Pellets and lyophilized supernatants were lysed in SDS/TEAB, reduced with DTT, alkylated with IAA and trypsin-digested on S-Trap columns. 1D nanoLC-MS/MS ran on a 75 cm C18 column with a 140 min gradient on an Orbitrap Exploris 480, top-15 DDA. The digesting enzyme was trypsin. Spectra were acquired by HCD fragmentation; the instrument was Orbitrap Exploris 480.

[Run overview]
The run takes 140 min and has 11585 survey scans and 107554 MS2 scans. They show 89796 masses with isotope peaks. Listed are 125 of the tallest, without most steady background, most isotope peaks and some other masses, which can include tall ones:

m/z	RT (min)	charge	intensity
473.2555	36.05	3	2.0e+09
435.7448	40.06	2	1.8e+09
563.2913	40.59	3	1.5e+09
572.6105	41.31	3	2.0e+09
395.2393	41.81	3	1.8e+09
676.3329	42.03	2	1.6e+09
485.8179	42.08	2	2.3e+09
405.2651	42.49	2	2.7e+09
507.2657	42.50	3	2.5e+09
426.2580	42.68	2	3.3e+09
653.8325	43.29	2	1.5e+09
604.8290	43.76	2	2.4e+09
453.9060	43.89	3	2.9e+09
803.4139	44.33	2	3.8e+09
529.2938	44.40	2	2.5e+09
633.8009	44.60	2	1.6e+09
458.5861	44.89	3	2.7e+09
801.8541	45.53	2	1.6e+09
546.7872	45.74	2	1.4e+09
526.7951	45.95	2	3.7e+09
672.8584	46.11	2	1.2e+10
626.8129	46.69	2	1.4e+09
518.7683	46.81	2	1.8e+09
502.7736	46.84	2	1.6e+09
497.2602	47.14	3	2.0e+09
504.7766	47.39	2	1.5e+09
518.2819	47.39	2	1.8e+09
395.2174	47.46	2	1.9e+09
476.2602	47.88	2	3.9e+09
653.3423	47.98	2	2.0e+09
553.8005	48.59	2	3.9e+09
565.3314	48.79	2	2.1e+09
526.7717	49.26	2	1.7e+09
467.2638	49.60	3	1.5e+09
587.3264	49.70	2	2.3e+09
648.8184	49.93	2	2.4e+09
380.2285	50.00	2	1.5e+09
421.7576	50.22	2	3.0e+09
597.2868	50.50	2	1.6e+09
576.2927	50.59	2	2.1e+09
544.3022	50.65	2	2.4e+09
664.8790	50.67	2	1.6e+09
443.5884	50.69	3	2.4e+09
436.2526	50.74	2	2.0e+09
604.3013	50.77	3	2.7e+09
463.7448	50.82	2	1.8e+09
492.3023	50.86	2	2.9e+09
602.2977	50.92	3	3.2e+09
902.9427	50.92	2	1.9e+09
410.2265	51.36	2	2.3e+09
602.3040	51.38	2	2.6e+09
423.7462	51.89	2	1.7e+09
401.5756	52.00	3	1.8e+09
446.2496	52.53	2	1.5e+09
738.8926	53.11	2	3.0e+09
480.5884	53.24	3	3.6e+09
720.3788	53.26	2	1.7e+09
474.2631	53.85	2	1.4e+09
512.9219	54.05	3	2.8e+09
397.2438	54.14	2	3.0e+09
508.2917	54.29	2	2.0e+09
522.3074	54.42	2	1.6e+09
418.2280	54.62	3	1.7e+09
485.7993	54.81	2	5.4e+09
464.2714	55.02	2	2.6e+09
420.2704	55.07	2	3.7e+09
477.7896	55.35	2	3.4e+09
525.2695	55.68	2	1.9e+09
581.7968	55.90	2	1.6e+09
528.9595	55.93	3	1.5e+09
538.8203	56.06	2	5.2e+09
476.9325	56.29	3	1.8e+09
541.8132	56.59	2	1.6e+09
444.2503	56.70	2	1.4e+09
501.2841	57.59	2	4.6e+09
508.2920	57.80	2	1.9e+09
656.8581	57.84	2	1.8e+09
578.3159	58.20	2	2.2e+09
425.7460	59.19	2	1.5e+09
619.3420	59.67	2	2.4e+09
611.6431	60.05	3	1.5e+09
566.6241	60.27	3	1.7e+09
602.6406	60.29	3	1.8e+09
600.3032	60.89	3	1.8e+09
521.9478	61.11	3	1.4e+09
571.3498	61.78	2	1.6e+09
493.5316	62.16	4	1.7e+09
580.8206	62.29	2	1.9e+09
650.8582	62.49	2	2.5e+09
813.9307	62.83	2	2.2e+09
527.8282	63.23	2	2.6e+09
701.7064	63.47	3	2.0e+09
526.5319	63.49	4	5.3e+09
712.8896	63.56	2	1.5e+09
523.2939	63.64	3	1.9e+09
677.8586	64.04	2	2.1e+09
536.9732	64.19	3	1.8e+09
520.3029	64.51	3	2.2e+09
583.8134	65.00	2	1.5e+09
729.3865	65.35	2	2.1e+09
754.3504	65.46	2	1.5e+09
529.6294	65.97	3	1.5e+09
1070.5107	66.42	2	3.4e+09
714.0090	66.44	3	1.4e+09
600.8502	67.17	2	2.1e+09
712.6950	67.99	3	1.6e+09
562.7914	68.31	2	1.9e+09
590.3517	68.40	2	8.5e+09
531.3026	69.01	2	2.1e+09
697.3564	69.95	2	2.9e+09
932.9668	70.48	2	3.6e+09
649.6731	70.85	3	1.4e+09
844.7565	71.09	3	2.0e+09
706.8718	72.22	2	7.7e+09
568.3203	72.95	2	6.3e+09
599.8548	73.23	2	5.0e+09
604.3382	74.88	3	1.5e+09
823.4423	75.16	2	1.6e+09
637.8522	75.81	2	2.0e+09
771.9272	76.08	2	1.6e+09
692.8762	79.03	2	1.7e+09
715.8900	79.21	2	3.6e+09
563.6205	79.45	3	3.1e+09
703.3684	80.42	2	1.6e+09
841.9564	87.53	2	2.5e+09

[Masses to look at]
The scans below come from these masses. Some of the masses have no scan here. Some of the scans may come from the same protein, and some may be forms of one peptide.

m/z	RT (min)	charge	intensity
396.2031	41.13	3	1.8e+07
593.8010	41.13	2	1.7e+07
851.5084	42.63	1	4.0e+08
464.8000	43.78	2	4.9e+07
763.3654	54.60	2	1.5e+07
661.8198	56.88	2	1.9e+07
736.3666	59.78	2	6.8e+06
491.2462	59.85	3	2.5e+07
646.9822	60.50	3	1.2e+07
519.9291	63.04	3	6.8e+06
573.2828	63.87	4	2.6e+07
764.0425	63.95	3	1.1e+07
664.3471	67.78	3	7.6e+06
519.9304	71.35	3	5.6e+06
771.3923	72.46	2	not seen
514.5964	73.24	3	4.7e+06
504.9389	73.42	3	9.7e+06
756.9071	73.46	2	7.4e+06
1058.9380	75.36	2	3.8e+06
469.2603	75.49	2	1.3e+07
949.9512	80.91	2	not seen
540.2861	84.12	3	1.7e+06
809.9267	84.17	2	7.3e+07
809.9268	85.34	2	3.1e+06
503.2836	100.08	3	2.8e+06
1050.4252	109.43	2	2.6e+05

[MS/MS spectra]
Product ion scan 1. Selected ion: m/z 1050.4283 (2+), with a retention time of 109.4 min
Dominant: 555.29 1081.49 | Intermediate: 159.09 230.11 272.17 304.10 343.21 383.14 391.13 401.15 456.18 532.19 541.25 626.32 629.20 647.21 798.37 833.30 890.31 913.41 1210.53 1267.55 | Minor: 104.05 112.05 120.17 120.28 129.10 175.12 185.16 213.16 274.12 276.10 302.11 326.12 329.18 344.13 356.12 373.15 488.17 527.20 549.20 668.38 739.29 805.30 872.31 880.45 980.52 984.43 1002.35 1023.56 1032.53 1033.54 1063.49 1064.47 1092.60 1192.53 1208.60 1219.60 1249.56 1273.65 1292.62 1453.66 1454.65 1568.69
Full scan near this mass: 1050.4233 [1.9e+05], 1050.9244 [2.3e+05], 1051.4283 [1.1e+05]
Peak identities:
104.05  M immonium
159.09  W immonium
175.12  y1+
272.17  y2+
274.12  int DW-CO
276.10  int SGM
302.11  int DW
304.10  int GMD
326.12  b3-H2O+
343.21  y3+
344.13  b3+
373.15  a4+
383.14  b4-H2O+
391.13  int SGMD
401.15  b4+
532.19  b5+
541.25  y11++
555.29  y5+
626.32  y6+
629.20  b6-H2O+
647.21  b6+
798.37  y8+
805.30  a7+
833.30  b7+
872.31  b8-H2O+
890.31  b8+
913.41  y9+
984.43  y10+
1063.49  y11-H2O+
1064.47  y11-NH3+
1081.49  y11+
1192.53  y12-H2O+
1210.53  y12+
1249.56  y13-H2O+
1267.55  y13+
Likeliest peptide: C(pyrocam)LSGMDWGEPADGDAPDAPR
Est. probability: 0.70
From: NADH-quinone oxidoreductase subunit C/D (nuoC, A0A3E4KUK1, Bacteroides intestinalis), if the peptide is right

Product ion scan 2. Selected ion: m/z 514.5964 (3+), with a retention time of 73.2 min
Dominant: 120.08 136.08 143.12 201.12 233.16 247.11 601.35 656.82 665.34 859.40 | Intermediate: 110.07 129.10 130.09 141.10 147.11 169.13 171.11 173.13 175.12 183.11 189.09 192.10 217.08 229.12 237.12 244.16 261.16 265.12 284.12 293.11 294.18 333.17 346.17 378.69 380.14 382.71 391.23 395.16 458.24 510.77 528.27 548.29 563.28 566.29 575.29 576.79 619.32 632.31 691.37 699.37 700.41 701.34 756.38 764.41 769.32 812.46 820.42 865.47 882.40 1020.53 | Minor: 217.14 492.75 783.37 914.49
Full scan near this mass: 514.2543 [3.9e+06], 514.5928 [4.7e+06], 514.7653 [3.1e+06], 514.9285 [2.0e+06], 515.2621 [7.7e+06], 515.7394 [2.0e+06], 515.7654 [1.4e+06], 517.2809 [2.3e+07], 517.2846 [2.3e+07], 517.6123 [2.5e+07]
Peak identities:
110.07  H immonium
120.08  F immonium
175.12  y1+
233.16  a2+
261.16  b2+
284.12  int PAD
378.69  y6++
492.75  y8++
528.27  y9++
548.29  y4+
576.79  y10++
619.32  y5+
632.31  y11-H2O++
756.38  y6+
Likeliest peptide: FIEPADLHAEMLR
Est. probability: 0.99
From: NADH-quinone oxidoreductase subunit C/D (nuoC, A0A3E4KUK1, Bacteroides intestinalis)
Apparently also in the isolation window: DLYESIEKGDFPK/3 at m/z 514.26, with y1+ 147.11, b2+ 229.12, y2+ 244.16, y3+ 391.23, y5+ 563.28, y6+ 691.37, y7+ 820.42, y9+ 1020.53

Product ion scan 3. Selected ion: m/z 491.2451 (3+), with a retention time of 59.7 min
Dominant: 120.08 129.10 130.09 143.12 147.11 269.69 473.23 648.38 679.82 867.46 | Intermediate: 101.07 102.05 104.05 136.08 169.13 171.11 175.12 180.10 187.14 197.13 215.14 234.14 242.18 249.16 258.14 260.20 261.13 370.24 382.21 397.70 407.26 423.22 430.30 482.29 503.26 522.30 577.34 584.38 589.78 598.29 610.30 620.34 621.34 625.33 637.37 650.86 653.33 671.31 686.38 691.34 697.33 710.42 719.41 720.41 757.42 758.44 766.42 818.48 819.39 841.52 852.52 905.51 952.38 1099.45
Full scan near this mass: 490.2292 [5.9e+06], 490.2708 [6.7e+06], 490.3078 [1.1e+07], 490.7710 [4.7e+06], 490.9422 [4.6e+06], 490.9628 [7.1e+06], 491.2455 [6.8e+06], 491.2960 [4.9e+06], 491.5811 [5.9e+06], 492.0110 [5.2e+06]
Peak identities:
101.07  Q immonium
102.05  E immonium
104.05  M immonium
120.08  F immonium
129.10  y1-H2O+
130.09  y1-NH3+
136.08  Y immonium
147.11  y1+
242.18  y2-H2O+
249.16  a2+
260.20  y2+
407.26  y3+
522.30  y4+
589.78  y9-NH3++
598.29  y9++
653.33  y5+
671.31  y10-NH3++
679.82  y10++
691.34  b5+
Likeliest peptide: LYREEQMDFLK
Est. probability: 0.99
From: NADH-quinone oxidoreductase subunit C/D (nuoC, A0A3E4KUK1, Bacteroides intestinalis)

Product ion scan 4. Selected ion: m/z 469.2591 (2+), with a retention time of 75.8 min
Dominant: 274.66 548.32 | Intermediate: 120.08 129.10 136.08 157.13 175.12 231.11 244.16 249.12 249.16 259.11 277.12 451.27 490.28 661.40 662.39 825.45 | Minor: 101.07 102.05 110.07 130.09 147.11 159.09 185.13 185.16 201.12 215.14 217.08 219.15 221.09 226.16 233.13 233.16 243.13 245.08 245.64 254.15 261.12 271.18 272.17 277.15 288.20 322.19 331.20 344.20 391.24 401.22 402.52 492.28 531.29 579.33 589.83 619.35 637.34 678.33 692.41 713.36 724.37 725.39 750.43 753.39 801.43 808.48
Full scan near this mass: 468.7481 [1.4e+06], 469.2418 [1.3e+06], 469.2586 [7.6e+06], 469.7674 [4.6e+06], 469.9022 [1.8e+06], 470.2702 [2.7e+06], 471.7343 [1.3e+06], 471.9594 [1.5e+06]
Peak identities:
102.05  a1+
120.08  F immonium
136.08  Y immonium
175.12  y1+
233.13  int PY-CO
249.12  a2+
259.11  b2-H2O+
261.12  int PY
271.18  y2-NH3+
274.66  y4++
277.12  b2+
288.20  y2+
331.20  y5++
451.27  y3+
531.29  y4-NH3+
548.32  y4+
661.40  y5+
808.48  y6+
Likeliest peptide: EFIPYLR
Est. probability: 0.98
From: NADH-quinone oxidoreductase subunit C/D (nuoC, A0A3E4KUK1, Bacteroides intestinalis)
Apparently also in the isolation window: IYGITFPK/2 at m/z 469.77, with y1+ 147.11, y2+ 244.16, b2+ 277.15, y3+ 391.24, y4+ 492.28, y6+ 662.39, y7+ 825.45

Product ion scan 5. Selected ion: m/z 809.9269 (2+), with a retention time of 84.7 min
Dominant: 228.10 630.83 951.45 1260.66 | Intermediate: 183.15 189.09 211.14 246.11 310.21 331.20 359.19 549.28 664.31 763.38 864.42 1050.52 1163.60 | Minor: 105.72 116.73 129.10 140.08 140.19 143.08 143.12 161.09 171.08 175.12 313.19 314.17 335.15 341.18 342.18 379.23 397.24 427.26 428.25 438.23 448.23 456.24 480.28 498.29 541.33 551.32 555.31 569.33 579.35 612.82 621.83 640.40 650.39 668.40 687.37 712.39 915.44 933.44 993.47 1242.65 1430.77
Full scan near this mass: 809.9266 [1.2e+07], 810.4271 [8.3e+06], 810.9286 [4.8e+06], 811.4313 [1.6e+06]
Peak identities:
161.09  a2+
171.08  b2-H2O+
175.12  y1+
183.15  int LP-CO
189.09  b2+
211.14  int LP
228.10  b3-H2O+
246.11  b3+
310.21  int PLV
331.20  a4+
335.15  y2+
341.18  b4-H2O+
359.19  b4+
397.24  int PLVS
438.23  b5-H2O+
448.23  y3+
456.24  b5+
498.29  int PLVST
541.33  a6+
549.28  y4+
551.32  b6-H2O+
569.33  b6+
621.83  y11-H2O++
630.83  y11++
640.40  a7+
650.39  b7-H2O+
664.31  y5+
668.40  b7+
687.37  y12++
763.38  y6+
864.42  y7+
933.44  y8-H2O+
951.45  y8+
1050.52  y9+
1163.60  y10+
1242.65  y11-H2O+
1260.66  y11+
1430.77  y13+
Likeliest peptide: STGLPLVSTVDTIC(cam)R
Est. probability: 0.99
From: NADH-quinone oxidoreductase subunit C/D (nuoC, A0A3E4KUK1, Bacteroides intestinalis)

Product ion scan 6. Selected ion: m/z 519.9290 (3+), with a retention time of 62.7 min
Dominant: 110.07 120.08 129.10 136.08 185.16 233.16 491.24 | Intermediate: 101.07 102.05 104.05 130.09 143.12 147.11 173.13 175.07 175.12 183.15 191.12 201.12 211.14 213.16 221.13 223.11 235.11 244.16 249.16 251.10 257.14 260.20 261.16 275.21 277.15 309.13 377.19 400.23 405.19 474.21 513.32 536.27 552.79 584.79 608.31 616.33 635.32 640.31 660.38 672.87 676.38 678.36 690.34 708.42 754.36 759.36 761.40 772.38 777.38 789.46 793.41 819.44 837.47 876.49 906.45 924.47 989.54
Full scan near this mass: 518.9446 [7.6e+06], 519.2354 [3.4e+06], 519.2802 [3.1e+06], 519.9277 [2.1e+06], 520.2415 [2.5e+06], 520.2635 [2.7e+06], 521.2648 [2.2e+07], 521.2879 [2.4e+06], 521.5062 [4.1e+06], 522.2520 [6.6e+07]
Against scan 2, the neutral mass is about 16.00 Da heavier. Recurring here: that scan's b2+ and y1+. Shifted by that mass, divided by the ion's charge: that scan's y5+ to 635.32, y6+ to 772.38, y9++ to 536.27, y10++ to 584.79.
Peak identities:
102.05  E immonium
104.05  M immonium
110.07  H immonium
120.08  F immonium
175.12  y1+
233.16  a2+
261.16  b2+
536.27  y9++
552.79  y10-CH4SO++
584.79  y10++
635.32  y5+
640.31  y11-H2O++
754.36  y6-H2O+
772.38  y6+
Likeliest peptide: FIEPADLHAEM(ox)LR
Est. probability: 0.99
From: NADH-quinone oxidoreductase subunit C/D (nuoC, A0A3E4KUK1, Bacteroides intestinalis)

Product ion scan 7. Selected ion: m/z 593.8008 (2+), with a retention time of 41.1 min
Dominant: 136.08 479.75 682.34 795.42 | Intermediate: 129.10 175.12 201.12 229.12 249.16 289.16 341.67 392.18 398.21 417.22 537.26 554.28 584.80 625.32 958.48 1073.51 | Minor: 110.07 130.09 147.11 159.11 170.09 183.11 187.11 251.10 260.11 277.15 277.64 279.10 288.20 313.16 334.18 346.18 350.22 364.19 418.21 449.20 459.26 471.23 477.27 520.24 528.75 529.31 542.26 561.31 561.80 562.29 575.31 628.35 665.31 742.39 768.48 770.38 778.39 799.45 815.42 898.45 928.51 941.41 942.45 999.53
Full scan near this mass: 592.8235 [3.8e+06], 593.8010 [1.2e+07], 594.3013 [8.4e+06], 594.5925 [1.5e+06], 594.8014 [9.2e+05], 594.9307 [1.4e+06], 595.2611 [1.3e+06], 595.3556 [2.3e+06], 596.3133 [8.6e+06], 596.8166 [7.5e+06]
Peak identities:
110.07  H immonium
136.08  Y immonium
175.12  y1+
201.12  a2+
229.12  b2+
249.16  int YL-CO
251.10  int DY-CO
277.15  int YL
279.10  int DY
289.16  y2+
313.16  y5++
334.18  int YLG
341.67  y6++
364.19  a3+
392.18  b3+
398.21  y7++
417.22  y3+
449.20  int DYLG
471.23  y8-NH3++
479.75  y8++
537.26  y9++
554.28  y4+
562.29  b5+
584.80  prec-H2O++
625.32  y5+
665.31  y6-NH3+
682.34  y6+
742.39  a7+
770.38  b7+
778.39  y7-NH3+
795.42  y7+
958.48  y8+
1073.51  y9+
Likeliest peptide: LDYLGAHQNR
Est. probability: 0.99
From: NADH-quinone oxidoreductase subunit C/D (nuoC, A0A3E4KUK1, Bacteroides intestinalis)

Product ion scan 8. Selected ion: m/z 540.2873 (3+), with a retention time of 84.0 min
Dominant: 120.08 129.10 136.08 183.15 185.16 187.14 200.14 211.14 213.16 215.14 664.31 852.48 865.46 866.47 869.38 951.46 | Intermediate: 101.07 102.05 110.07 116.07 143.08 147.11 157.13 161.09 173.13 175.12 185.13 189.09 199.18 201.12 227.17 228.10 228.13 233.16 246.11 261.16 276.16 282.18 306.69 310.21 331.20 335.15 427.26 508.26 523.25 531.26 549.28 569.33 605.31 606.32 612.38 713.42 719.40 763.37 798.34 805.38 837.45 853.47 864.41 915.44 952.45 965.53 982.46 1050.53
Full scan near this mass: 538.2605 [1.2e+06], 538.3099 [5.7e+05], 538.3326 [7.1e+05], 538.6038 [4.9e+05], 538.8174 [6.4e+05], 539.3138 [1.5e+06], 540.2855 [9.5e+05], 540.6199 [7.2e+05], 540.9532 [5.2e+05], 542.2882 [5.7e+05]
The same neutral mass as scan 5, at another charge. The peaks in common include scan 5's b6+, y1+, y2+, y4+, y5+, y6+, y8+ and y9+.
Peak identities:
161.09  a2+
175.12  y1+
189.09  b2+
228.10  b3-H2O+
246.11  b3+
310.21  int PLV
335.15  y2+
549.28  y4+
569.33  b6+
664.31  y5+
763.37  y6+
951.46  y8+
1050.53  y9+
Likeliest peptide: STGLPLVSTVDTIC(cam)R
Est. probability: 0.99
From: NADH-quinone oxidoreductase subunit C/D (nuoC, A0A3E4KUK1, Bacteroides intestinalis)

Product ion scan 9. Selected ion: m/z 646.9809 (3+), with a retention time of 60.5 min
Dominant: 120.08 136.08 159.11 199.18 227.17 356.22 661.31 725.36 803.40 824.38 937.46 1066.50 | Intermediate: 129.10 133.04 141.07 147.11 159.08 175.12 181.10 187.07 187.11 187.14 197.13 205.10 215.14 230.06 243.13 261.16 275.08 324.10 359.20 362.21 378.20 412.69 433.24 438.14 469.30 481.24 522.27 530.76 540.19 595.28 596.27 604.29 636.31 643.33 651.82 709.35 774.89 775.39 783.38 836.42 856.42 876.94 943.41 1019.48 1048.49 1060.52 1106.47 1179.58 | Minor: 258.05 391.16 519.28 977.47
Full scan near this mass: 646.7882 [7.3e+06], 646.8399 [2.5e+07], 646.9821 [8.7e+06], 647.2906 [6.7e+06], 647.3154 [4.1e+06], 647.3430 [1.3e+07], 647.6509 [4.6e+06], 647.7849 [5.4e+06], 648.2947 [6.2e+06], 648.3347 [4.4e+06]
Peak identities:
120.08  F immonium
136.08  Y immonium
159.08  a2+
175.12  y1+
187.07  b2+
391.16  b4+
530.76  y9++
595.28  y10++
651.82  y11++
725.36  y12++
774.89  y13++
775.39  y13++ 13C
803.40  y14++
836.42  y7+
876.94  y15++
1060.52  y9+
Likeliest peptide: GEFGVFLESHGDKTPYR
Est. probability: 0.99
From: NADH-quinone oxidoreductase subunit C/D (nuoC, A0A3E4KUK1, Bacteroides intestinalis)
Apparently also in the isolation window: IIEIYGPESSGK/2 at m/z 646.84, with y1+ 147.11, b2+ 227.17, b3+ 356.22, y4+ 378.20, b4+ 469.30, y6+ 604.29, y7+ 661.31, y8+ 824.38, y9+ 937.46, y10+ 1066.50, y11+ 1179.58

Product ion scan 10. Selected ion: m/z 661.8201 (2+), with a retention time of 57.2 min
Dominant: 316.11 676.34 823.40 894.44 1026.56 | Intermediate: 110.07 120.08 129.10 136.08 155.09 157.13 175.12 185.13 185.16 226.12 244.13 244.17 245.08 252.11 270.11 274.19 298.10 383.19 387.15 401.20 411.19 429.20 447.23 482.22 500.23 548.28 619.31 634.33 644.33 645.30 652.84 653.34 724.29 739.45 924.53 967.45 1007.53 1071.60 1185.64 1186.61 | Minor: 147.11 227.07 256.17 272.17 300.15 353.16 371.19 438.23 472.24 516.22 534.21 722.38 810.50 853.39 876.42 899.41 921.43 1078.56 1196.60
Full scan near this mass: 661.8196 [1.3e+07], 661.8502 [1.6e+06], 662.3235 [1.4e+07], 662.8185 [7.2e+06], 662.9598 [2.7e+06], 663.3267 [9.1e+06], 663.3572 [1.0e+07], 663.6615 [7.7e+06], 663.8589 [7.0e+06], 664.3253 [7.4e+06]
Peak identities:
120.08  F immonium
157.13  int AI-CO
175.12  y1+
185.13  int AI
227.07  b2-H2O+
245.08  b2+
256.17  int AIA
298.10  b3-H2O+
300.15  int DAI
316.11  b3+
371.19  int DAIA
401.20  a4+
411.19  b4-H2O+
429.20  b4+
447.23  y5+
482.22  b5-H2O+
548.28  y6+
619.31  y7+
676.34  y8+
823.40  y9+
894.44  y10+
1007.53  y11+
1078.56  y12+
Likeliest peptide: EDAIAFGATGGTGR
Est. probability: 0.99
From: NADH-quinone oxidoreductase subunit C/D (nuoC, A0A3E4KUK1, Bacteroides intestinalis)

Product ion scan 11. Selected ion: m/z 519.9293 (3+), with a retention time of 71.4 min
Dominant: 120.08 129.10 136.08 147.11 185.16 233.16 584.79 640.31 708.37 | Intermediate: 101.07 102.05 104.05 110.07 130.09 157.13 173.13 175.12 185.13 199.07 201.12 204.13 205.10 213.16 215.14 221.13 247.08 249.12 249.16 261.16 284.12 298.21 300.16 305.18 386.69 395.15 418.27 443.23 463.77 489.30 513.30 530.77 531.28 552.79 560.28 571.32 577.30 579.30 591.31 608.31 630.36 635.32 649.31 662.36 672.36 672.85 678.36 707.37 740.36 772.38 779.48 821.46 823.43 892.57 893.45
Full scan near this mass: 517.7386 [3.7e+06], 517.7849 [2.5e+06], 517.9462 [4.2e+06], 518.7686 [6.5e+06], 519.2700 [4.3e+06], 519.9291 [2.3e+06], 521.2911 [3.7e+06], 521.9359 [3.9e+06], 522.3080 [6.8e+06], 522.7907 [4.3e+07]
The same precursor as scan 6, but 9 min later. Shared peaks include scan 6's b2+, y1+, y5+, y6+ and y10++.
Peak identities:
102.05  E immonium
104.05  M immonium
110.07  H immonium
120.08  F immonium
175.12  y1+
233.16  a2+
261.16  b2+
284.12  int PAD
300.16  int ADL
386.69  y6++
443.23  y7++
552.79  y10-CH4SO++
571.32  y5-CH4SO+
584.79  y10++
635.32  y5+
640.31  y11-H2O++
649.31  y11++
772.38  y6+
821.46  y7-CH4SO+
Likeliest peptide: FIEPADLHAEM(ox)LR
Est. probability: 0.99
From: NADH-quinone oxidoreductase subunit C/D (nuoC, A0A3E4KUK1, Bacteroides intestinalis)

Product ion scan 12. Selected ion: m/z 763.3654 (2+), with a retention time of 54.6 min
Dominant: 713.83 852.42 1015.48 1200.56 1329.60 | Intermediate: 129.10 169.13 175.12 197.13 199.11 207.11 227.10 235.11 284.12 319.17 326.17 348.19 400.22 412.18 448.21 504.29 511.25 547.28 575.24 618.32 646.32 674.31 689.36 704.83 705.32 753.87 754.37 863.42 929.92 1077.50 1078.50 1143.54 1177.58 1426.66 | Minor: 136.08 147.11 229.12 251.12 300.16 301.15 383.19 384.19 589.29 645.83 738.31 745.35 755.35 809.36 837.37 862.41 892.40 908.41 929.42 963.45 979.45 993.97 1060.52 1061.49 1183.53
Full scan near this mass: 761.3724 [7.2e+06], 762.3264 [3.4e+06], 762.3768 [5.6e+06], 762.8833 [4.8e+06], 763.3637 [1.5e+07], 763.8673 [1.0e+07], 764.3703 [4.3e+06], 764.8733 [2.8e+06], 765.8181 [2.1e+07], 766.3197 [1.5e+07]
Peak identities:
136.08  Y immonium
169.13  a2+
175.12  y1+
197.13  b2+
199.11  int PE-CO
207.11  int YA-CO
227.10  int PE
229.12  int VE
235.11  int YA
284.12  int PEG
300.16  int AVE
319.17  y3+
326.17  b3+
383.19  b4+
412.18  int PEGQ
448.21  y4+
511.25  b5+
547.28  y5+
575.24  int PEGQY
618.32  y6+
674.31  b6+
689.36  y7+
704.83  y13-H2O++
705.32  y13-NH3++
713.83  y13++
738.31  int PEGQYY
754.37  prec-H2O++
837.37  b7+
852.42  y8+
908.41  b8+
979.45  b9+
1015.48  y9+
1061.49  b10-NH3+
1143.54  y10+
1183.53  y11-NH3+
1200.56  y11+
1329.60  y12+
1426.66  y13+
Likeliest peptide: VPEGQYYAAVEGSR
Est. probability: 0.99
From: NADH-quinone oxidoreductase subunit C/D (nuoC, A0A3E4KUK1, Bacteroides intestinalis)

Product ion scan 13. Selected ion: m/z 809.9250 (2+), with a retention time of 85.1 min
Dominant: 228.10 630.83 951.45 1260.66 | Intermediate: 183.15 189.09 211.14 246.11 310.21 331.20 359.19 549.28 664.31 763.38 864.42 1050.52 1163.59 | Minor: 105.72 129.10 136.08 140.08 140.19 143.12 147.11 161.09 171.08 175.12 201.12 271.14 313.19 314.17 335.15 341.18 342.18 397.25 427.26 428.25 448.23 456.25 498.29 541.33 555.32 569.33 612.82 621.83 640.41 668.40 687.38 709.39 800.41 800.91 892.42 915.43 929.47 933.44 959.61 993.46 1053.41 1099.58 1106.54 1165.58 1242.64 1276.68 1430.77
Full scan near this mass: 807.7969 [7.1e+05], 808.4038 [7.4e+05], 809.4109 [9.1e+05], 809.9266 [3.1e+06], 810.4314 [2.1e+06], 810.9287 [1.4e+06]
The same precursor as scan 5 and at about the same time. The peaks in common include that scan's y6+, y7+, y8+, y9+, y11+, y11++, y12++ and y13+.
Peak identities:
161.09  a2+
171.08  b2-H2O+
175.12  y1+
183.15  int LP-CO
189.09  b2+
201.12  int TV
211.14  int LP
228.10  b3-H2O+
246.11  b3+
310.21  int PLV
331.20  a4+
335.15  y2+
341.18  b4-H2O+
359.19  b4+
397.25  int PLVS
428.25  a5+
448.23  y3+
456.25  b5+
498.29  int PLVST
541.33  a6+
549.28  y4+
569.33  b6+
621.83  y11-H2O++
630.83  y11++
640.41  a7+
664.31  y5+
668.40  b7+
687.38  y12++
763.38  y6+
864.42  y7+
933.44  y8-H2O+
951.45  y8+
1050.52  y9+
1260.66  y11+
1430.77  y13+
Likeliest peptide: STGLPLVSTVDTIC(cam)R
Est. probability: 0.99
From: NADH-quinone oxidoreductase subunit C/D (nuoC, A0A3E4KUK1, Bacteroides intestinalis)

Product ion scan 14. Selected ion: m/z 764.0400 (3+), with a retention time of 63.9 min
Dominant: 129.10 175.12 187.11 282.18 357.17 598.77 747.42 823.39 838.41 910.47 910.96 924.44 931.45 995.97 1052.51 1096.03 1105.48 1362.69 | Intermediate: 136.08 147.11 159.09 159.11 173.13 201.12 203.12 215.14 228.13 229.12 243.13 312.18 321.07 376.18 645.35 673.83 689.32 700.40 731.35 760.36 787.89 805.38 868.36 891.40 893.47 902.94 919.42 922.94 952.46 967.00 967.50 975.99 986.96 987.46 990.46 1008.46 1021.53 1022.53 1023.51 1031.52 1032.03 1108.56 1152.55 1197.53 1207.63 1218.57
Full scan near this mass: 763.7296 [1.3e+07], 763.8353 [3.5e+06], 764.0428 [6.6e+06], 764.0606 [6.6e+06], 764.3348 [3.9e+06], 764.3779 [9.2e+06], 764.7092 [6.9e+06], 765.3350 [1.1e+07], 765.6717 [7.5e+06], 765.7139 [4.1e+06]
Peak identities:
136.08  Y immonium
159.11  a2+
173.13  int SL-CO
175.12  y1+
187.11  b2+
201.12  int SL
215.14  int TI
243.13  int LE
282.18  b3-H2O+
312.18  y2+
645.35  y5+
673.83  y11++
731.35  y12++
787.89  y13++
805.38  y6+
823.39  b15++
838.41  y14++
902.94  y15++
919.42  y7+
922.94  y16-NH3++
931.45  y16++
986.96  y17-H2O++
987.46  y17-NH3++
990.46  y8+
995.97  y17++
1052.51  y18++
1096.03  y19++
1105.48  y9+
1218.57  y10+
Likeliest peptide: VSLEGETIDKIDANC(cam)GYIHR
Est. probability: 0.99
From: NADH-quinone oxidoreductase subunit C/D (nuoC, A0A3E4KUK1, Bacteroides intestinalis)
Apparently also in the isolation window: AGVEITNNKPIEVTGYNINDK/3 at m/z 763.73, with y1+ 147.11, b3+ 228.13, b4+ 357.17, y3+ 376.18, y8+ 924.44, y9+ 1023.51, y10+ 1152.55, y12+ 1362.69

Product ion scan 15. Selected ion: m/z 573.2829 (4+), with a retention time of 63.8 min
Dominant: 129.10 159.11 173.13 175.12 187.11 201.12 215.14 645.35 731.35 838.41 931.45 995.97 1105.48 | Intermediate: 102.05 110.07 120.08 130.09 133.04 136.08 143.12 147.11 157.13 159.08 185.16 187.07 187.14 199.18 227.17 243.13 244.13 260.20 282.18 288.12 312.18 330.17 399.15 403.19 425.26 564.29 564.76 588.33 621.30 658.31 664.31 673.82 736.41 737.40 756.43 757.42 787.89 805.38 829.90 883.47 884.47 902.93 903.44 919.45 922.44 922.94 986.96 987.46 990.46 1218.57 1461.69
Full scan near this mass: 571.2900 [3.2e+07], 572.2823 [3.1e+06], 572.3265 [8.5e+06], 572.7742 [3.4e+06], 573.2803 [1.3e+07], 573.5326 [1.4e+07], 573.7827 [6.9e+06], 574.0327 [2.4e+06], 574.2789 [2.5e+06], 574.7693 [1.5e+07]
Same neutral mass as scan 14, in a different charge state and at about the same time. Recurring here: scan 14's y9+, y10+, y12++, y13++, y14++, y15++, y16++ and y17++.
Peak identities:
102.05  E immonium
110.07  H immonium
133.04  C(cam) immonium
136.08  Y immonium
159.08  int EG-CO
159.11  a2+
173.13  int SL-CO
175.12  y1+
187.07  int EG
187.11  b2+
187.14  int TI-CO
201.12  int SL
215.14  int TI
243.13  int LE
244.13  int DK
282.18  b3-H2O+
288.12  int GET
312.18  y2+
330.17  int SLE
403.19  y6++
425.26  y3+
588.33  y4+
621.30  y16+++
645.35  y5+
664.31  y17+++
731.35  y12++
787.89  y13++
805.38  y6+
829.90  y14-NH3++
838.41  y14++
902.93  y15++
903.44  y15++ 13C
922.44  y16-H2O++
922.94  y16-NH3++
931.45  y16++
986.96  y17-H2O++
987.46  y17-NH3++
990.46  y8+
995.97  y17++
1105.48  y9+
1218.57  y10+
1461.69  y12+
Likeliest peptide: VSLEGETIDKIDANC(cam)GYIHR
Est. probability: 0.99
From: NADH-quinone oxidoreductase subunit C/D (nuoC, A0A3E4KUK1, Bacteroides intestinalis)

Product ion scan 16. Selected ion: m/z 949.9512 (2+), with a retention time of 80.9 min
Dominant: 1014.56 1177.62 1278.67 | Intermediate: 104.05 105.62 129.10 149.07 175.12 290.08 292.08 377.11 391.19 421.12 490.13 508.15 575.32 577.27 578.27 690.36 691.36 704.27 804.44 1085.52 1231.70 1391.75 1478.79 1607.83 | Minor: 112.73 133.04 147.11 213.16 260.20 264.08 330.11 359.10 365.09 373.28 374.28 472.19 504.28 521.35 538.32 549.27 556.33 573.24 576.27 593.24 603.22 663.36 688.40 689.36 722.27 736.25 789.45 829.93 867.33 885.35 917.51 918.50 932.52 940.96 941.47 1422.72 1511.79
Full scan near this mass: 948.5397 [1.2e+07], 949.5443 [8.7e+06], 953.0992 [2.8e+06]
Peak identities:
104.05  M immonium
133.04  C(cam) immonium
175.12  y1+
264.08  a2+
290.08  int C(cam)E
292.08  b2+
359.10  int C(cam)ES-H2O
377.11  int C(cam)ES
391.19  y3+
421.12  b3+
504.28  y4+
508.15  b4+
603.22  b5-H2O+
688.40  y6+
704.27  b6-H2O+
789.45  y7+
867.33  b7-H2O+
885.35  b7+
917.51  y8+
1014.56  y9+
1177.62  y10+
1278.67  y11+
1391.75  y12+
1478.79  y13+
1607.83  y14+
Likeliest peptide: MC(cam)ESLTYPQTLALTDR
Est. probability: 0.99
From: NADH-quinone oxidoreductase subunit C/D (nuoC, A0A3E4KUK1, Bacteroides intestinalis)

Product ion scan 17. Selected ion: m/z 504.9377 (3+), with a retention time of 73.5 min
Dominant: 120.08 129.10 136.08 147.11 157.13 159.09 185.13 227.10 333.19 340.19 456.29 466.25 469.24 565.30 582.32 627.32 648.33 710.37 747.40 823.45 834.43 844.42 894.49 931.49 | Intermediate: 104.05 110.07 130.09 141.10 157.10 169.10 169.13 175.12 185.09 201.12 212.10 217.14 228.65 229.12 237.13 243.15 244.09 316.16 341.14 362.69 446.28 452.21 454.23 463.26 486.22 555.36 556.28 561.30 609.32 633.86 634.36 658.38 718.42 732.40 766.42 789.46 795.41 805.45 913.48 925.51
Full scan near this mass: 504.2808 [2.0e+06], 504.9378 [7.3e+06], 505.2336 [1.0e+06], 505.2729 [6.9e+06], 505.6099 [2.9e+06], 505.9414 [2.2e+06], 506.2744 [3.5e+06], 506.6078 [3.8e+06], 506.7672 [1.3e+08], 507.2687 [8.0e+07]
Peak identities:
129.10  y1-H2O+
130.09  y1-NH3+
147.11  y1+
157.10  int PS-CO
159.09  W immonium
185.09  int PS
201.12  int DI-CO
212.10  int NP
227.10  int PE
229.12  int DI
243.15  b2+
316.16  y5-NH3++
333.19  y2+
340.19  int PEL
341.14  int NPE
446.28  y3+
452.21  b4-NH3+
454.23  int NPEL
466.25  y8++
469.24  b4+
486.22  int PSVSD
561.30  y4+
565.30  b5-NH3+
582.32  b5+
627.32  y11-NH3++
648.33  y5+
747.40  y6+
834.43  y7+
913.48  y8-H2O+
931.49  y8+
Likeliest peptide: KNPELPSVSDIWK
Est. probability: 0.99
From: NADH-quinone oxidoreductase subunit C/D (nuoC, A0A3E4KUK1, Bacteroides intestinalis)
Apparently also in the isolation window: HVTFAAPAYVPALR/3 at m/z 504.94, with y1+ 175.12, b2+ 237.13, y4+ 456.29, y5+ 555.36, y6+ 718.42, y7+ 789.46, b8+ 795.41

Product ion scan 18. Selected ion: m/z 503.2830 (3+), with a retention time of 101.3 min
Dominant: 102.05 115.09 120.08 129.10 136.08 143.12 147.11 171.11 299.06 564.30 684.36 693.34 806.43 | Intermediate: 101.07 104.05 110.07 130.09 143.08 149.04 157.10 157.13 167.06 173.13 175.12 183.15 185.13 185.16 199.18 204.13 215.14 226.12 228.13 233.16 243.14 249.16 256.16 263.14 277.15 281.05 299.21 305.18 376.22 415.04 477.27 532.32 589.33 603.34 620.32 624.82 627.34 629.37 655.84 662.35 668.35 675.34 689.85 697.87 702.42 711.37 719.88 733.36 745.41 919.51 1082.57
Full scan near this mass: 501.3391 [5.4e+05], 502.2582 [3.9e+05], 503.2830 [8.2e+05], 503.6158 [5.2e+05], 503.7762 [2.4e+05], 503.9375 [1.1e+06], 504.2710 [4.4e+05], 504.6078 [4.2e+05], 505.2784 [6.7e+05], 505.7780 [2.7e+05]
Peak identities:
102.05  E immonium
129.10  y1-H2O+
130.09  y1-NH3+
136.08  Y immonium
143.12  a2+
147.11  y1+
171.11  b2+
204.13  y2+
228.13  b3+
256.16  int GVV
305.18  y3+
376.22  y4+
477.27  y5+
564.30  y6+
589.33  b6+
693.34  y7+
702.42  b7+
806.43  y8+
919.51  y9+
1082.57  y10+
Likeliest peptide: GLGVVYLLESTATGK
Est. probability: 0.99
From: NADH-quinone oxidoreductase subunit C/D (nuoC, A0A3E4KUK1, Bacteroides intestinalis)

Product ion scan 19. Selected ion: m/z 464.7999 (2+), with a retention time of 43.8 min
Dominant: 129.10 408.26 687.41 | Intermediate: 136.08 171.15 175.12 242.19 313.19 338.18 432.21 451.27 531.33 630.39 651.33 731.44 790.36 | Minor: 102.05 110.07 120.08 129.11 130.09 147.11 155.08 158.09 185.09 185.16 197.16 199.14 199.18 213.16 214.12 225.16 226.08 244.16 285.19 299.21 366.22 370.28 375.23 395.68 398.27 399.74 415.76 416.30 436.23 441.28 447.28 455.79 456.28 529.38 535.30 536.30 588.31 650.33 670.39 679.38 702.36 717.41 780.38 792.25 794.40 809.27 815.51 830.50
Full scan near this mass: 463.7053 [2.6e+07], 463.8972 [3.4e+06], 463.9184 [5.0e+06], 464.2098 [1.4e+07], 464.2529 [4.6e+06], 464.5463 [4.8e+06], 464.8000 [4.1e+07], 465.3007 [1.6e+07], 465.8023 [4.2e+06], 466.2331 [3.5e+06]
Peak identities:
129.11  R immonium
158.09  y1-NH3+
175.12  y1+
185.16  int VL-CO
213.16  int VL
214.12  int GVG
225.16  b2-NH3+
242.19  b2+
285.19  int KGV
299.21  b3+
313.19  int GVGV
370.28  a4+
375.23  y3+
398.27  b4+
399.74  y8-NH3++
408.26  y8++
455.79  prec-H2O++
531.33  y5+
630.39  y6+
670.39  y7-NH3+
687.41  y7+
815.51  y8+
Likeliest peptide: LKGVGVLSR
Est. probability: 0.99
From: NADH-quinone oxidoreductase subunit C/D (nuoC, A0A3E4KUK1, Bacteroides intestinalis)

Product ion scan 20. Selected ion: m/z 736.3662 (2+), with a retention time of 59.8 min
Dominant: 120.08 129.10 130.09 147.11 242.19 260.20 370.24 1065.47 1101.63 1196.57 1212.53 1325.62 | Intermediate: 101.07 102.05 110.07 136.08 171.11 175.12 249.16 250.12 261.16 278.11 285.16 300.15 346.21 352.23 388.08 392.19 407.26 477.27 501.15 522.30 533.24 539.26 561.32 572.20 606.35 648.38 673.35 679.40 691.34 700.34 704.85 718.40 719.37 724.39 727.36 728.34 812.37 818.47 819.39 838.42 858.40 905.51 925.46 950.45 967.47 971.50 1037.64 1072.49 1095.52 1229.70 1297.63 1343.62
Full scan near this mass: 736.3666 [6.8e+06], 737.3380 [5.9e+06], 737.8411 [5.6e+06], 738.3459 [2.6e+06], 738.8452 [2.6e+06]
Same neutral mass as scan 3, in a different charge state and at about the same time. The peaks in common include that scan's b5+, y1+, y2+ and y3+.
Peak identities:
101.07  Q immonium
102.05  E immonium
120.08  F immonium
129.10  y1-H2O+
130.09  y1-NH3+
136.08  Y immonium
147.11  y1+
242.19  y2-H2O+
249.16  a2+
260.20  y2+
407.26  y3+
533.24  b8++
691.34  b5+
727.36  prec-H2O++
950.45  b7+
1065.47  b8+
1212.53  b9+
1297.63  a10+
1325.62  b10+
Likeliest peptide: LYREEQMDFLK
Est. probability: 0.99
From: NADH-quinone oxidoreductase subunit C/D (nuoC, A0A3E4KUK1, Bacteroides intestinalis)
Apparently also in the isolation window: NYTQENYC(cam)ILR/2 at m/z 737.34, with y1+ 175.12, b2+ 278.11, y4+ 561.32, y5+ 724.39, y6+ 838.42, y7+ 967.47, y8+ 1095.52, y9+ 1196.57

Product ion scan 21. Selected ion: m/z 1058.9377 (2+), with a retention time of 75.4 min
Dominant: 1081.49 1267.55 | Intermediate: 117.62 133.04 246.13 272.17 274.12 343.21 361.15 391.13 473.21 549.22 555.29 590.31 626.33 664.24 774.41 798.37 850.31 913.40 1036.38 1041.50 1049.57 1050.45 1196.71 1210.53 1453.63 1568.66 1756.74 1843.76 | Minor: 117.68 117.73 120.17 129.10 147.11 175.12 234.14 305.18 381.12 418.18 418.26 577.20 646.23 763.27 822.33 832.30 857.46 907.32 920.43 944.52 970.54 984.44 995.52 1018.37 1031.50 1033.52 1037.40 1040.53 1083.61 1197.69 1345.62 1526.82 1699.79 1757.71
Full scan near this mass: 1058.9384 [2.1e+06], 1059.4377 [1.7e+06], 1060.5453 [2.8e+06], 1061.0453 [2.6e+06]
Peak identities:
133.04  a1+
175.12  y1+
246.13  a2+
272.17  y2+
274.12  b2+
343.21  y3+
361.15  b3+
391.13  int SGMD
418.18  b4+
549.22  b5+
555.29  y5+
626.33  y6+
646.23  b6-H2O+
664.24  b6+
798.37  y8+
913.40  y9+
984.44  y10+
1018.37  b9-H2O+
1036.38  b9+
1081.49  y11+
1210.53  y12+
1267.55  y13+
1453.63  y14+
1568.66  y15+
1843.76  y18+
Likeliest peptide: C(cam)LSGMDWGEPADGDAPDAPR
Est. probability: 0.99
From: NADH-quinone oxidoreductase subunit C/D (nuoC, A0A3E4KUK1, Bacteroides intestinalis)

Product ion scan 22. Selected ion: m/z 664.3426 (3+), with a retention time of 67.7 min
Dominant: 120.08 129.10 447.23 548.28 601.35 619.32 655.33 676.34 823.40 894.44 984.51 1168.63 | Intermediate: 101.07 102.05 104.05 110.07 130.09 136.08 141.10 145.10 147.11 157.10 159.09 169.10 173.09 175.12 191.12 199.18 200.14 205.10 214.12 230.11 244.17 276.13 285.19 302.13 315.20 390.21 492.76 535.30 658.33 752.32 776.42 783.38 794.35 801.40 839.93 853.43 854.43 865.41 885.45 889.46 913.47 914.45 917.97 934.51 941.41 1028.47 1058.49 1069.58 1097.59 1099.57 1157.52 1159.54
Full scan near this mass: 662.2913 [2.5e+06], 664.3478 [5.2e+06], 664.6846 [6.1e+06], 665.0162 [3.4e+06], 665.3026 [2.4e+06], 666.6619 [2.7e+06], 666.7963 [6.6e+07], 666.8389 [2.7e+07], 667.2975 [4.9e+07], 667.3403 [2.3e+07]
Relative to scan 10, the neutral mass is about 668.38 Da heavier. Recurring here: scan 10's y1+, y5+, y6+, y7+, y8+, y9+ and y10+. Moved by the same mass: scan 10's b2+ to 913.47 (b9+ here), b3+ to 984.51 (b10+ here), b4+ to 1097.59 (b11+ here).
Peak identities:
102.05  E immonium
120.08  F immonium
129.10  a2+
157.10  b2+
175.12  y1+
205.10  int FG
214.12  b3+
230.11  int GAT
276.13  int AFG
390.21  y4+
447.23  y5+
492.76  b10++
548.28  y6+
619.32  y7+
676.34  y8+
783.38  y16++
823.40  y9+
839.93  y17++
889.46  y18++
894.44  y10+
913.47  b9+
917.97  y19++
984.51  b10+
1097.59  b11+
1168.63  b12+
Likeliest peptide: GVGVLSREDAIAFGATGGTGR
Est. probability: 0.90
From: NADH-quinone oxidoreductase subunit C/D (nuoC, A0A3E4KUK1, Bacteroides intestinalis)
Apparently also in the isolation window: TAEYIDDIM(ox)SR/2 at m/z 665.30, with b2+ 173.09, b3+ 302.13, y6+ 752.32, y7+ 865.41, y8+ 1028.47

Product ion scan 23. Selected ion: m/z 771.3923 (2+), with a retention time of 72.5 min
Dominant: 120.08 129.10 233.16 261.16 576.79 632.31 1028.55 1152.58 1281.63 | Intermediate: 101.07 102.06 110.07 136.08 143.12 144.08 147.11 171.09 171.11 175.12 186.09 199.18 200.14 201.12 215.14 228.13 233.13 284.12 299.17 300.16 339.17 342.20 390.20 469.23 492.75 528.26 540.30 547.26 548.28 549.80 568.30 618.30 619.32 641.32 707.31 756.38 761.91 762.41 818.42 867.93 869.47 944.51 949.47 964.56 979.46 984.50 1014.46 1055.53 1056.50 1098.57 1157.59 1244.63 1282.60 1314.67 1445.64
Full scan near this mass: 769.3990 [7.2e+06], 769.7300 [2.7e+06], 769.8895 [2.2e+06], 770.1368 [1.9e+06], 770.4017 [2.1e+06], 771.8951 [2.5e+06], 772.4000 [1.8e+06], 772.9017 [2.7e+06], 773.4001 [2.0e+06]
The same neutral mass as scan 2, at another charge. Recurring here: that scan's b2+, y1+, y4+, y5+, y6+, y8++, y9++ and y10++.
Peak identities:
102.06  E immonium
110.07  H immonium
120.08  F immonium
175.12  y1+
233.16  a2+
261.16  b2+
284.12  int PAD
300.16  int ADL
390.20  b3+
492.75  y8++
528.26  y9++
548.28  y4+
576.79  y10++
619.32  y5+
632.31  y11-H2O++
641.32  y11++
756.38  y6+
869.47  y7+
984.50  y8+
1055.53  y9+
1152.58  y10+
1281.63  y11+
Likeliest peptide: FIEPADLHAEMLR
Est. probability: 0.99
From: NADH-quinone oxidoreductase subunit C/D (nuoC, A0A3E4KUK1, Bacteroides intestinalis)
Apparently also in the isolation window: ANLSEPISLAPM(ox)QR/2 at m/z 771.90, with b2+ 186.09, b3+ 299.17, y4+ 547.26, y5+ 618.30, y7+ 818.42, y9+ 1028.55, y10+ 1157.59, y11+ 1244.63

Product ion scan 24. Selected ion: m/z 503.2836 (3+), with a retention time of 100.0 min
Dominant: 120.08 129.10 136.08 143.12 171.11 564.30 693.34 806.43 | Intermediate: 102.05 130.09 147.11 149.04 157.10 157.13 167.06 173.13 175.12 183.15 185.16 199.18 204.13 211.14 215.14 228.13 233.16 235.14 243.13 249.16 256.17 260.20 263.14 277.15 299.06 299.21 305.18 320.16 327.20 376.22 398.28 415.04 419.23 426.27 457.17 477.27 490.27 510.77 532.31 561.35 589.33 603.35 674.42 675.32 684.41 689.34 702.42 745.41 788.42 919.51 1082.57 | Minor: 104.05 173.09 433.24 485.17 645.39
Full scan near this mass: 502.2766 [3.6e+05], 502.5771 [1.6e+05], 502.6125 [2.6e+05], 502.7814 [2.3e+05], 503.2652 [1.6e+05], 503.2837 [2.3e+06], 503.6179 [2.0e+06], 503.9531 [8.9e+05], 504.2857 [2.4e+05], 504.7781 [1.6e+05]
The same precursor as scan 18. The peaks in common include scan 18's y3+, y4+, y5+, y6+, y7+, y8+, y9+ and y10+.
Peak identities:
102.05  E immonium
129.10  y1-H2O+
130.09  y1-NH3+
136.08  Y immonium
143.12  a2+
147.11  y1+
157.10  int GV
171.11  b2+
173.09  int TA
204.13  y2+
215.14  int LE-CO
228.13  b3+
235.14  int VY-CO
243.13  int LE
249.16  int YL-CO
256.17  int GVV
263.14  int VY
277.15  int YL
299.21  a4+
305.18  y3+
327.20  b4+
376.22  y4+
398.28  a5+
419.23  int GVVY
426.27  b5+
477.27  y5+
564.30  y6+
589.33  b6+
674.42  a7+
684.41  b7-H2O+
693.34  y7+
702.42  b7+
788.42  y8-H2O+
806.43  y8+
919.51  y9+
1082.57  y10+
Likeliest peptide: GLGVVYLLESTATGK
Est. probability: 0.99
From: NADH-quinone oxidoreductase subunit C/D (nuoC, A0A3E4KUK1, Bacteroides intestinalis)

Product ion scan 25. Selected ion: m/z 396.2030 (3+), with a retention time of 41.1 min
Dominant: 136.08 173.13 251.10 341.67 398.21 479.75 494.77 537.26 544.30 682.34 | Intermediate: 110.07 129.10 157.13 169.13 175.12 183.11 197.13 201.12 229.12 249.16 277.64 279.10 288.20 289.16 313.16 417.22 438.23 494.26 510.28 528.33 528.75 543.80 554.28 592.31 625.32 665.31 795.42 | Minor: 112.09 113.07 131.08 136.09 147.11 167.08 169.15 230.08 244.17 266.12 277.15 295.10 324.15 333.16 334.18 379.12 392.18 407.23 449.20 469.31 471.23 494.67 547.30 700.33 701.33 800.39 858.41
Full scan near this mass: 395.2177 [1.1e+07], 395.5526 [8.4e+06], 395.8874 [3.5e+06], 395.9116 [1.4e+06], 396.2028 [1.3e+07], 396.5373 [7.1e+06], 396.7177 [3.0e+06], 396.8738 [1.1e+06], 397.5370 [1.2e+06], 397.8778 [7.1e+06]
The same neutral mass as scan 7, at another charge and at about the same time. The peaks in common include that scan's y5+, y5++, y6+, y6++, y7+, y7++, y8++ and y9++.
Peak identities:
110.07  H immonium
112.09  R-NH3 immonium
136.08  Y immonium
175.12  y1+
201.12  a2+
229.12  b2+
249.16  int YL-CO
251.10  int DY-CO
266.12  int HQ
277.15  int YL
277.64  y4++
279.10  int DY
289.16  y2+
313.16  y5++
333.16  y6-NH3++
334.18  int YLG
341.67  y6++
392.18  b3+
398.21  y7++
417.22  y3+
449.20  int DYLG
471.23  y8-NH3++
479.75  y8++
528.75  y9-NH3++
537.26  y9++
554.28  y4+
625.32  y5+
665.31  y6-NH3+
682.34  y6+
795.42  y7+
Likeliest peptide: LDYLGAHQNR
Est. probability: 0.99
From: NADH-quinone oxidoreductase subunit C/D (nuoC, A0A3E4KUK1, Bacteroides intestinalis)

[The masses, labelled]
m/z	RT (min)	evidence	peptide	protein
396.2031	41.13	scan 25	LDYLGAHQNR	nuoC
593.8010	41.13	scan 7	LDYLGAHQNR	nuoC
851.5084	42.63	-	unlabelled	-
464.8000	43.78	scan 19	LKGVGVLSR	nuoC
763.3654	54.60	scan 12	VPEGQYYAAVEGSR	nuoC
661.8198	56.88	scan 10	EDAIAFGATGGTGR	nuoC
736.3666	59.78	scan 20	LYREEQMDFLK	nuoC
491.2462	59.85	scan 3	LYREEQMDFLK	nuoC
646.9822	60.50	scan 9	GEFGVFLESHGDKTPYR	nuoC
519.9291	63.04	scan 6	FIEPADLHAEM(ox)LR	nuoC
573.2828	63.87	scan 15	VSLEGETIDKIDANC(cam)GYIHR	nuoC
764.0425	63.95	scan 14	VSLEGETIDKIDANC(cam)GYIHR	nuoC
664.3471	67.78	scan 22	GVGVLSREDAIAFGATGGTGR	nuoC
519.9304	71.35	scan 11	FIEPADLHAEM(ox)LR	nuoC
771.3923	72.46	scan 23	FIEPADLHAEMLR	nuoC
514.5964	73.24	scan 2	FIEPADLHAEMLR	nuoC
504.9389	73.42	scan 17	KNPELPSVSDIWK	nuoC
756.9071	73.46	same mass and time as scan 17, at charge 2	KNPELPSVSDIWK	nuoC
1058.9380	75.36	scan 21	C(cam)LSGMDWGEPADGDAPDAPR	nuoC
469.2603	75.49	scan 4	EFIPYLR	nuoC
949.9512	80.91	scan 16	MC(cam)ESLTYPQTLALTDR	nuoC
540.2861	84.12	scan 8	STGLPLVSTVDTIC(cam)R	nuoC
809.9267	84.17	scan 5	STGLPLVSTVDTIC(cam)R	nuoC
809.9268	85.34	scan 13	STGLPLVSTVDTIC(cam)R	nuoC
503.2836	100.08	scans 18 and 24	GLGVVYLLESTATGK	nuoC
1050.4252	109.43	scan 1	C(pyrocam)LSGMDWGEPADGDAPDAPR (uncertain)	nuoC, if the peptide is right

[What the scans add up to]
- Scans 2, 3, 4, 5, 6, 7, 8, 9, 10, 11, 12, 13, 14, 15, 16, 17, 18, 19, 20, 21, 22, 23, 24 and 25: 15 peptides of NADH-quinone oxidoreductase subunit C/D (nuoC, A0A3E4KUK1, Bacteroides intestinalis). These scans cover residues 6-64, 76-88, 191-210, 215-240, 338-344, 364-386, 458-488 and 493-507 of its 530 residues. Scan 1 may belong here too.